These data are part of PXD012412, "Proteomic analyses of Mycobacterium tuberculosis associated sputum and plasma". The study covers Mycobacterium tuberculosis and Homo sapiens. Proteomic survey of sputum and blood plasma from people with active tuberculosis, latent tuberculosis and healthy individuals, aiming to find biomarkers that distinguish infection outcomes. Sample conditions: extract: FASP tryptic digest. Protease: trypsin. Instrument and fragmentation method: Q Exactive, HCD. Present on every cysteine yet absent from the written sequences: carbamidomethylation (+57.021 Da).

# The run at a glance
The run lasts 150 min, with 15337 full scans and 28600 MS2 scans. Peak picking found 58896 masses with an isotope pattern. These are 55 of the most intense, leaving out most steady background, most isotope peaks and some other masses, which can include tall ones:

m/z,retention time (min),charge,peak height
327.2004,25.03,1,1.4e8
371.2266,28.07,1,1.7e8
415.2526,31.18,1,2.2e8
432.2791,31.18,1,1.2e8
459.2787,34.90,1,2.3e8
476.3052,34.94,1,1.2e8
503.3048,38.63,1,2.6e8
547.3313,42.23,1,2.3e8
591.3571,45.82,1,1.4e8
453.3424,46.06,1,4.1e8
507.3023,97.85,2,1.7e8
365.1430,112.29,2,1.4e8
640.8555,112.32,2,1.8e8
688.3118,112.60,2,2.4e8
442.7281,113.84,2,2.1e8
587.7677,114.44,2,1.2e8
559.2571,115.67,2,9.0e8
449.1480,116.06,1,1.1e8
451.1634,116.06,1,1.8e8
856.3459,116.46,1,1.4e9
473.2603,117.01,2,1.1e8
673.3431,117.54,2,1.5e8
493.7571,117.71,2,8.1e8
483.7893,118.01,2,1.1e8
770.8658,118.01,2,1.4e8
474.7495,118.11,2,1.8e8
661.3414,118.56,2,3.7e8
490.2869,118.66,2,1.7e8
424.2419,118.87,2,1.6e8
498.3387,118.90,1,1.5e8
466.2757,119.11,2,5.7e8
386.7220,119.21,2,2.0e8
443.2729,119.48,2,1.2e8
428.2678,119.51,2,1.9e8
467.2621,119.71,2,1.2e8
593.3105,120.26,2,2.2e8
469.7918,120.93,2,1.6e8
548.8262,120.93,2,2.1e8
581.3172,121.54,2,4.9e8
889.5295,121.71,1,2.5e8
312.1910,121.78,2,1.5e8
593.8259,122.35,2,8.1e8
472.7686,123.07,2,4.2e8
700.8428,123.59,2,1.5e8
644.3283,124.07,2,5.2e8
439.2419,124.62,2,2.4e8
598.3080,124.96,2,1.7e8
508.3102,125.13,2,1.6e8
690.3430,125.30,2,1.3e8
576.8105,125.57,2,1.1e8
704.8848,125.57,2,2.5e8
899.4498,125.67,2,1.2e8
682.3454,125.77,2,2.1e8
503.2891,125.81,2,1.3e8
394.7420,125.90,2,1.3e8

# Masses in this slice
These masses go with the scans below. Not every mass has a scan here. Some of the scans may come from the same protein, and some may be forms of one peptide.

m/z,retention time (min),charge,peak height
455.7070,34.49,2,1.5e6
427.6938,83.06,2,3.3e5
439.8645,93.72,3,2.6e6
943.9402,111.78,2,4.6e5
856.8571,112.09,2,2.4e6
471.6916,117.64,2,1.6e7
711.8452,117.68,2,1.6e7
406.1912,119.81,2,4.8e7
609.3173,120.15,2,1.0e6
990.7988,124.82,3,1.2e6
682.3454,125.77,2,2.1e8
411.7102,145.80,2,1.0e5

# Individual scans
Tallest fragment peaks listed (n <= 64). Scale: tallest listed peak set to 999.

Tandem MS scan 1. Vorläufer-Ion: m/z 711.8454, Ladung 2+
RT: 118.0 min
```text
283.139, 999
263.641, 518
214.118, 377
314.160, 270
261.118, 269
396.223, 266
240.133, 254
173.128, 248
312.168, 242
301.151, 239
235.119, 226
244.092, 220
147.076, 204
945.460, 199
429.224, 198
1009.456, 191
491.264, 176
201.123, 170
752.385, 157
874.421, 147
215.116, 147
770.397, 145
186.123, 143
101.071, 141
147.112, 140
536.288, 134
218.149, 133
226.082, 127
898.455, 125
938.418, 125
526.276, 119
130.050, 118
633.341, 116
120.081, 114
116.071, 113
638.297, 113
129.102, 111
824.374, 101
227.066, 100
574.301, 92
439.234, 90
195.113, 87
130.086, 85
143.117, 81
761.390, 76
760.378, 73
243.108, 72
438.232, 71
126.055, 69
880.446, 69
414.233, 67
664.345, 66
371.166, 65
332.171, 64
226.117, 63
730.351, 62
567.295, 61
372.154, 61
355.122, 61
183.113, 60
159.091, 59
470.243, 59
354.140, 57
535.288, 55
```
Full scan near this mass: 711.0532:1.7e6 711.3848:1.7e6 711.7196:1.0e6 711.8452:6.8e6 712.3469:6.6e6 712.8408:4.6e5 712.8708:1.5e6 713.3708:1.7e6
ID: [+43.0058]-GISLANWM[+15.9949]CLAK [probable]
Peak labels: {"147.112": "y1", "218.149": "y2", "491.264": "y4", "638.297": "y5", "824.374": "y6", "938.418": "y7", "1009.456": "y8", "214.118": "b2", "301.151": "b3", "414.233": "b4", "129.102": "y1-H2O", "130.086": "y1-NH3", "201.123": "y2-NH3", "574.301": "y5-CH4SO", "760.378": "y6-CH4SO", "874.421": "y7-CH4SO", "945.460": "y8-CH4SO", "283.139": "b3-H2O", "396.223": "b4-H2O", "186.123": "a2", "159.091": "imm W"}

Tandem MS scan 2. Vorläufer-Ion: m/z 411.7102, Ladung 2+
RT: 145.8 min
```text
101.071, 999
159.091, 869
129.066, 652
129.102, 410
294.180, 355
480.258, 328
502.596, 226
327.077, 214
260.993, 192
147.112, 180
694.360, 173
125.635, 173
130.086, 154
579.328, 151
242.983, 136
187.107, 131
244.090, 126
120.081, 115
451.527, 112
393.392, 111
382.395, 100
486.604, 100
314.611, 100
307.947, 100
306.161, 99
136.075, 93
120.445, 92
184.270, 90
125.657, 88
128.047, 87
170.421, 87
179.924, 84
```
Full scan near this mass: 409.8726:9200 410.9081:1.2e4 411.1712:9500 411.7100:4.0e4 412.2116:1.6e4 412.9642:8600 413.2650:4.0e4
ID: GADVWFK [confident]
Peak labels: {"147.112": "y1", "294.180": "y2", "480.258": "y3", "579.328": "y4", "694.360": "y5", "129.066": "b2", "244.090": "b3", "129.102": "y1-H2O", "130.086": "y1-NH3", "101.071": "a2", "120.081": "imm F", "159.091": "imm W"}

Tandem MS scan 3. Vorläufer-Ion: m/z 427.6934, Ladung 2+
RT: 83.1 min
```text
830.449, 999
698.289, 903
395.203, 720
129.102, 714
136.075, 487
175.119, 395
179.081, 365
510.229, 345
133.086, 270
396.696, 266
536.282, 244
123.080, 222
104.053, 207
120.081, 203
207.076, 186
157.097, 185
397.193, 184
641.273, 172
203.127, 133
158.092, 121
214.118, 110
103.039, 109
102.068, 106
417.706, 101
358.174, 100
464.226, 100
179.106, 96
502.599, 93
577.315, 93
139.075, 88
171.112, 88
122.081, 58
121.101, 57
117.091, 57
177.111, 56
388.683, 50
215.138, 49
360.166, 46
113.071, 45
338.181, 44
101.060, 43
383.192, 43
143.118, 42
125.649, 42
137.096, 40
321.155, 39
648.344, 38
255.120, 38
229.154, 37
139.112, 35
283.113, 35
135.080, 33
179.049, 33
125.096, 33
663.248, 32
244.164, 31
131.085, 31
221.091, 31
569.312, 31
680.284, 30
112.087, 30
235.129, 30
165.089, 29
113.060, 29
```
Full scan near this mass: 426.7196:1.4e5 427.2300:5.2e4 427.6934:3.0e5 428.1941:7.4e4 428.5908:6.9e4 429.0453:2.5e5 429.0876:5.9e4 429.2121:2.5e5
ID: [+43.0058]-LGMDGYR [probable]
Peak labels: {"175.119": "y1", "338.181": "y2", "395.203": "y3", "510.229": "y4", "641.273": "y5", "698.289": "y6", "157.097": "b1", "214.118": "b2", "158.092": "y1-NH3", "321.155": "y2-NH3", "129.102": "a1", "221.091": "int(GY)", "104.053": "imm M", "112.087": "imm R-NH3", "136.075": "imm Y"}

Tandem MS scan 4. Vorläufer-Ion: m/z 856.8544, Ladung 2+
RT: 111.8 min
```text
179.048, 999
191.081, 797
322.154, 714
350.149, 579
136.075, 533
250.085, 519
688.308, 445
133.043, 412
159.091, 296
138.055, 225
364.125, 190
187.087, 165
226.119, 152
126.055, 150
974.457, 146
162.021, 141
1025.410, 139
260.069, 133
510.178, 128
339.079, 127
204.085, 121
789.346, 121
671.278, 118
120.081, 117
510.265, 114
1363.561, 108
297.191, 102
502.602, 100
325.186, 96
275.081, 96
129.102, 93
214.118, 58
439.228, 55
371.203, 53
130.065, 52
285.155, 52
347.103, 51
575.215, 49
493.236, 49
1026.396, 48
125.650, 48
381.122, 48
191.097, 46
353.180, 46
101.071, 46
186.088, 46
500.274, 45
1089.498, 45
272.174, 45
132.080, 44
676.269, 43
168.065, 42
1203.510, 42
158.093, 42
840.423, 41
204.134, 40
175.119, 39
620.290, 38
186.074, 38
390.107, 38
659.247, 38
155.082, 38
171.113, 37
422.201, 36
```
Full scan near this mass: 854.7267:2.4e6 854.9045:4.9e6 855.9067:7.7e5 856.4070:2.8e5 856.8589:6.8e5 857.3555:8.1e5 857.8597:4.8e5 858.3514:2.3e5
ID: YWCNDGKTPGAVNAC [probable]
Peak labels: {"179.048": "y1", "250.085": "y2", "364.125": "y3", "688.308": "y7", "789.346": "y8", "974.457": "y10", "1089.498": "y11", "1363.561": "y13", "350.149": "b2", "510.178": "b3", "1025.410": "b8", "347.103": "y3-NH3", "671.278": "y7-NH3", "322.154": "a2", "155.082": "int(PG)", "158.093": "int(NA-CO)", "171.113": "int(AV)", "186.088": "int(NA)", "214.118": "int(VN)", "226.119": "int(PGA)", "275.081": "int(CN)", "285.155": "int(AVN)", "325.186": "int(PGAV)", "390.107": "int(CND)", "439.228": "int(PGAVN)", "510.265": "int(PGAVNA)", "133.043": "imm C(cam)", "136.075": "imm Y", "159.091": "imm W"}

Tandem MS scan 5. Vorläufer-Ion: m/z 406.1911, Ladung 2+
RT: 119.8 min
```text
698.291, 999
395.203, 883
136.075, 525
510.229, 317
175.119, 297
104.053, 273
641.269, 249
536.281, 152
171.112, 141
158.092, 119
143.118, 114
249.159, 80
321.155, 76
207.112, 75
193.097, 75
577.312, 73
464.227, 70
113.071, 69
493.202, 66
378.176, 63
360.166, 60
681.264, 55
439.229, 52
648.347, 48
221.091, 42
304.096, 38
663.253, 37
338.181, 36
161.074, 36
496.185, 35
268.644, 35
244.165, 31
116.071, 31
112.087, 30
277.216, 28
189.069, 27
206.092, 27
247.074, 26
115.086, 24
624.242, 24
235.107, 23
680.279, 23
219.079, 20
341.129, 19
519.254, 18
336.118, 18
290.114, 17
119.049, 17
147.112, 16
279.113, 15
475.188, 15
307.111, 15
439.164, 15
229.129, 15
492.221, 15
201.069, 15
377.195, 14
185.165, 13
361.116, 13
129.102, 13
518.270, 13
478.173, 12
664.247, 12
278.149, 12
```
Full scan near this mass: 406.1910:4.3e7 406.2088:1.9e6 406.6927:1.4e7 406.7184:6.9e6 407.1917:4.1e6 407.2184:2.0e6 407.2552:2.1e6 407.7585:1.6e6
Compared with scan 3, this peptide measures about 43.00 Da lighter. Recurring here: that scan's y1, y2, y3, y4, y5 and y6. Moved by the same mass: scan 3's b2 to 171.112.
ID: LGMDGYR [confident]
Peak labels: {"175.119": "y1", "338.181": "y2", "395.203": "y3", "510.229": "y4", "641.269": "y5", "698.291": "y6", "171.112": "b2", "158.092": "y1-NH3", "321.155": "y2-NH3", "378.176": "y3-NH3", "492.221": "y4-H2O", "493.202": "y4-NH3", "624.242": "y5-NH3", "680.279": "y6-H2O", "681.264": "y6-NH3", "143.118": "a2", "161.074": "int(GM-CO)", "189.069": "int(GM)", "193.097": "int(GY-CO)", "219.079": "int(MD-CO)", "221.091": "int(GY)", "247.074": "int(MD)", "304.096": "int(GMD)", "336.118": "int(DGY)", "361.116": "int(GMDG)", "104.053": "imm M", "112.087": "imm R-NH3", "136.075": "imm Y"}
Looks chimeric with: YAISMAR (2+), giving b2 235.107, y3 377.195, y4 464.227, y5 577.312, y6 648.347

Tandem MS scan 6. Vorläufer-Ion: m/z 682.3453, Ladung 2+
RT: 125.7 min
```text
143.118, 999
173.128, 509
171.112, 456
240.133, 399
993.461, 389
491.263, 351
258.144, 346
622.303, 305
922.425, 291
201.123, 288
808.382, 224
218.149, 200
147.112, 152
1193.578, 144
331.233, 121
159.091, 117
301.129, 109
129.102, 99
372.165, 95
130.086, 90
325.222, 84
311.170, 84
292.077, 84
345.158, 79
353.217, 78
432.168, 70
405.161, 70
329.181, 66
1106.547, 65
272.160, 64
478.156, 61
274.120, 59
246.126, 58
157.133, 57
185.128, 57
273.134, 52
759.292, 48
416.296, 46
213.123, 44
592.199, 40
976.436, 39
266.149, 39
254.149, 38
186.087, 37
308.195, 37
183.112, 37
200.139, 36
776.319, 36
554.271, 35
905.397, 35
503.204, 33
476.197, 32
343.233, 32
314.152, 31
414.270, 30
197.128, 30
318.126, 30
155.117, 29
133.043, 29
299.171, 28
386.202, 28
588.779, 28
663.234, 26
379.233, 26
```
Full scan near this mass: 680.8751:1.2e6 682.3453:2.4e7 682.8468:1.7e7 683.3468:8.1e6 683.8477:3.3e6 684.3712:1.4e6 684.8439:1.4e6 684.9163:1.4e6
Relative to scan 1, the neutral mass is about 59.00 Da lighter. The peaks in common include scan 1's y1, y2 and y4.
ID: GISLANWMCLAK [confident]
Peak labels: {"147.112": "y1", "218.149": "y2", "331.233": "y3", "491.263": "y4", "622.303": "y5", "808.382": "y6", "922.425": "y7", "993.461": "y8", "1106.547": "y9", "1193.578": "y10", "171.112": "b2", "258.144": "b3", "129.102": "y1-H2O", "130.086": "y1-NH3", "200.139": "y2-H2O", "201.123": "y2-NH3", "905.397": "y7-NH3", "976.436": "y8-NH3", "588.779": "y10-NH3^2", "240.133": "b3-H2O", "353.217": "b4-H2O", "143.118": "a2", "157.133": "int(LA-CO)", "185.128": "int(LA)", "186.087": "int(AN)", "246.126": "int(CL-CO)", "254.149": "int(SLA-H2O)", "272.160": "int(SLA)", "273.134": "int(NW-CO)", "274.120": "int(CL)", "292.077": "int(MC)", "299.171": "int(LAN)", "301.129": "int(NW)", "318.126": "int(WM)", "345.158": "int(CLA)", "372.165": "int(ANW)", "386.202": "int(SLAN)", "405.161": "int(MCL)", "432.168": "int(NWM)", "476.197": "int(MCLA)", "478.156": "int(WMC)", "503.204": "int(ANWM)", "592.199": "int(NWMC)", "133.043": "imm C(cam)", "159.091": "imm W"}

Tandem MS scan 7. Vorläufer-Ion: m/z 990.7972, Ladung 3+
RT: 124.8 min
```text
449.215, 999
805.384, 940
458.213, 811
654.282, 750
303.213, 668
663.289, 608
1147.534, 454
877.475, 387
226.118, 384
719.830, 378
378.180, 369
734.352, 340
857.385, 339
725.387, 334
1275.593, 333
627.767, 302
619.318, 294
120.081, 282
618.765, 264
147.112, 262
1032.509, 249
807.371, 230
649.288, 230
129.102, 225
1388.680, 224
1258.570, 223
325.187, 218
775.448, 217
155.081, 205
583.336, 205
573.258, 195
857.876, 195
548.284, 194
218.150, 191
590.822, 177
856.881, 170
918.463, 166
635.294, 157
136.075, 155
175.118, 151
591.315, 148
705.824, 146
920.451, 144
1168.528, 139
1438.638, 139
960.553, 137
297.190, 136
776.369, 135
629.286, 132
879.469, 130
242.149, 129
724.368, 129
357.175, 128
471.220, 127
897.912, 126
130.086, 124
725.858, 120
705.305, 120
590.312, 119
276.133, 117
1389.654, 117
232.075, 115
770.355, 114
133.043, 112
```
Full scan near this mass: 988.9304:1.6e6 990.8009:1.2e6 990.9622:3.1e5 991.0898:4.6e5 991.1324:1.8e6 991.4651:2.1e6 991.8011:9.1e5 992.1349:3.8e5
ID: [+43.0058]-TPGAVNACHLSCSALLQDNIADAVACAK [unlikely]
Peak labels: {"147.112": "y1", "218.150": "y2", "378.180": "y3", "449.215": "y4", "548.284": "y5", "619.318": "y6", "734.352": "y7", "805.384": "y8", "918.463": "y9", "1032.509": "y10", "1147.534": "y11", "1275.593": "y12", "1388.680": "y13", "129.102": "y1-H2O", "130.086": "y1-NH3", "1258.570": "y12-NH3", "226.118": "int(PGA)", "242.149": "int(AVA)", "325.187": "int(PGAV)", "357.175": "int(LQD)", "471.220": "int(LQDN)", "133.043": "imm C(cam)"}

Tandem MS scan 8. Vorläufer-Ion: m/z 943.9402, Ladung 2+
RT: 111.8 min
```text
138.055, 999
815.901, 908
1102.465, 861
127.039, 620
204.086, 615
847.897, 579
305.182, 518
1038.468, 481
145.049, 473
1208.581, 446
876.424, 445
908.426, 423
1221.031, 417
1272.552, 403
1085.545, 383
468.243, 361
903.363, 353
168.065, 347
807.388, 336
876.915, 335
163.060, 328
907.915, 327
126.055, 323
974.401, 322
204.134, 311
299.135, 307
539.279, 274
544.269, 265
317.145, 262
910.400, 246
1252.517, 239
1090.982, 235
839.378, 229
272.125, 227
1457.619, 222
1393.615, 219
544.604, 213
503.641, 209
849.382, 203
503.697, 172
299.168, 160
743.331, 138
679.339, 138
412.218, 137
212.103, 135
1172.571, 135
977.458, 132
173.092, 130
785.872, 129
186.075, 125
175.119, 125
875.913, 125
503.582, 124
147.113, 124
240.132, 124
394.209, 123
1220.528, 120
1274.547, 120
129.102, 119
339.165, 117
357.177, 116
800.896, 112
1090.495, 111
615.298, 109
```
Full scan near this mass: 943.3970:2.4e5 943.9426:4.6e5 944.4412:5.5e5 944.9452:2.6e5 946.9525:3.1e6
ID: ATGSLGQGLGAACGM[+15.9949]AYTGK [confident]
Peak labels: {"147.113": "y1", "204.134": "y2", "305.182": "y3", "468.243": "y4", "539.279": "y5", "743.331": "y7", "903.363": "y8", "974.401": "y9", "1102.465": "y11", "1272.552": "y13", "785.872": "y16^2", "908.426": "y19^2", "173.092": "b2", "317.145": "b4", "615.298": "b7", "129.102": "y1-H2O", "679.339": "y7-CH4SO", "910.400": "y9-CH4SO", "1038.468": "y11-CH4SO", "849.382": "y18-NH3^2", "876.424": "y19-CH4SO^2", "212.103": "b3-H2O", "299.135": "b4-H2O", "412.218": "b5-H2O", "299.168": "int(LGQ)"}

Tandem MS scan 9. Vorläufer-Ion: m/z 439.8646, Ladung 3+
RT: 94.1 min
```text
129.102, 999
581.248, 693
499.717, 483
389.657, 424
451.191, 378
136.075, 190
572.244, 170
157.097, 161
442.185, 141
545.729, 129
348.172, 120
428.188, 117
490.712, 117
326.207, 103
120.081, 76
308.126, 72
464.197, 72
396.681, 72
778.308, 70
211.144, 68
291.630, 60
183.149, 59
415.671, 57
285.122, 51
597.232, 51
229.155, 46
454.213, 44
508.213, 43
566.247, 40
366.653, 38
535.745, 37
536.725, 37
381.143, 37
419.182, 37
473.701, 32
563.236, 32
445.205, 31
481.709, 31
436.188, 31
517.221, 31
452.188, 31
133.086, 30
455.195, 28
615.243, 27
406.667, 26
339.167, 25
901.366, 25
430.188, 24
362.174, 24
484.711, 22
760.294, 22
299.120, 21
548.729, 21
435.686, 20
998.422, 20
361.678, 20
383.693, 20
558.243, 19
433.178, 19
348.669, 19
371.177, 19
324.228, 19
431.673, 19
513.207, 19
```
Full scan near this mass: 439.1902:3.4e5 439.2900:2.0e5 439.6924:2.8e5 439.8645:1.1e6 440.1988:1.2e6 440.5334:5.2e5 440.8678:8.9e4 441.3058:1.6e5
ID: none found

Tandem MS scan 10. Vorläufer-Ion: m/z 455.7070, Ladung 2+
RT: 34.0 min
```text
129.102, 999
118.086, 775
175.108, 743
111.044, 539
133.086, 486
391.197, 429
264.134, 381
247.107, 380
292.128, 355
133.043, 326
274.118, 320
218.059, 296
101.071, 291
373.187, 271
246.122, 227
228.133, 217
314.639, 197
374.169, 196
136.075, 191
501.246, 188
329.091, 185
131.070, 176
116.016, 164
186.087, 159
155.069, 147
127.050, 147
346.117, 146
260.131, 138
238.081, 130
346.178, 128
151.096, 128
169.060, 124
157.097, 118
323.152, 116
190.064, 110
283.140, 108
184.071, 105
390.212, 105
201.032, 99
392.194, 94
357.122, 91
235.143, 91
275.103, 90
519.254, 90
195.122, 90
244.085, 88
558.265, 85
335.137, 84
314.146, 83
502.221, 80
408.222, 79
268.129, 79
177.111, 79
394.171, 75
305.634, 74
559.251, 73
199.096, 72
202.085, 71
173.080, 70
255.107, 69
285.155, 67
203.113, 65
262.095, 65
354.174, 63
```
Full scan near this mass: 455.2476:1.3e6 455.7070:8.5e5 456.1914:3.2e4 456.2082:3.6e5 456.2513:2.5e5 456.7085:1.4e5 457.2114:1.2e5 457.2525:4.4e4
ID: QYVQGCGV [confident]
Peak labels: {"118.086": "y1", "175.108": "y2", "335.137": "y3", "292.128": "b2", "391.197": "b3", "519.254": "b4", "157.097": "y2-H2O", "274.118": "b2-H2O", "275.103": "b2-NH3", "373.187": "b3-H2O", "374.169": "b3-NH3", "501.246": "b4-H2O", "558.265": "b5-H2O", "559.251": "b5-NH3", "101.071": "a1", "264.134": "a2", "285.155": "int(VQG)", "346.117": "int(QGC)", "133.043": "imm C(cam)", "136.075": "imm Y"}

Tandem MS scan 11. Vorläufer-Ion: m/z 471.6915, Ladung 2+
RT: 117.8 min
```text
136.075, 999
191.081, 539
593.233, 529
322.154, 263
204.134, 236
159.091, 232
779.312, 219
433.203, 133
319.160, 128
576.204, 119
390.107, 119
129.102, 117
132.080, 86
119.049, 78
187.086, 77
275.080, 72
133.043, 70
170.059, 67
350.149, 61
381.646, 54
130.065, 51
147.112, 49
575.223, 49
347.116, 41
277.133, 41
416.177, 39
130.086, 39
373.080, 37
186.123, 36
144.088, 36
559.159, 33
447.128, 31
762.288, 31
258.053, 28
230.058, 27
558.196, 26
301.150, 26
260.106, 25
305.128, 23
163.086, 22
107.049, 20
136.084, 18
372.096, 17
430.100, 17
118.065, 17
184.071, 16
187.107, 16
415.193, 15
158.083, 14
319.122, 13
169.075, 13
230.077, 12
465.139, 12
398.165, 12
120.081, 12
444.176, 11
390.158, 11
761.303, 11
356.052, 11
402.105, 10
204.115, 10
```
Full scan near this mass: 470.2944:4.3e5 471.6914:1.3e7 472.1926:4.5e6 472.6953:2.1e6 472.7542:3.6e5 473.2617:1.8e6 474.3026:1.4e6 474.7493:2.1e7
Compared with scan 4, this peptide measures about 770.33 Da lighter. Recurring here: that scan's b2. Moved by the same mass: scan 4's y10 to 204.134 (y2 here), y13 to 593.233 (y5 here).
ID: YWCNDGK [confident]
Peak labels: {"147.112": "y1", "204.134": "y2", "319.160": "y3", "433.203": "y4", "593.233": "y5", "779.312": "y6", "390.158": "y6^2", "350.149": "b2", "129.102": "y1-H2O", "130.086": "y1-NH3", "186.123": "y2-H2O", "187.107": "y2-NH3", "301.150": "y3-H2O", "415.193": "y4-H2O", "416.177": "y4-NH3", "575.223": "y5-H2O", "576.204": "y5-NH3", "761.303": "y6-H2O", "762.288": "y6-NH3", "381.646": "y6-NH3^2", "322.154": "a2", "230.077": "int(ND)", "275.080": "int(CN)", "319.122": "int(WC-CO)", "347.116": "int(WC)", "390.107": "int(CND)", "447.128": "int(CNDG)", "133.043": "imm C(cam)", "136.075": "imm Y", "159.091": "imm W"}

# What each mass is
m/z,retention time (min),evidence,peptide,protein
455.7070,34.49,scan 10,QYVQGCGV,LYZ
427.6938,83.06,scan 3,[+43.0058]-LGMDGYR,LYZ
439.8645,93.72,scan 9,unassigned,-
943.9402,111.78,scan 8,ATGSLGQGLGAACGM[+15.9949]AYTGK,TKT
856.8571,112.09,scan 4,YWCNDGKTPGAVNAC,LYZ
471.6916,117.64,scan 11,YWCNDGK,LYZ
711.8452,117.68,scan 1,[+43.0058]-GISLANWM[+15.9949]CLAK,LYZ
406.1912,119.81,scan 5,LGMDGYR,LYZ
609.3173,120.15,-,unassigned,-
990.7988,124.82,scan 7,[+43.0058]-TPGAVNACHLSCSALLQDNIADAVACAK (only a guess),"LYZ, if the peptide is right"
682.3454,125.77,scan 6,GISLANWMCLAK,LYZ
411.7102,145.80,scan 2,GADVWFK,S100A8

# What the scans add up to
- Scans 1, 3, 4, 5, 6, 10 and 11: 5 peptides of Lysozyme C (LYZ, P61626). These scans cover residues 33-51, 81-95 and 141-148 of its 148 residues. Scan 7 may belong here too.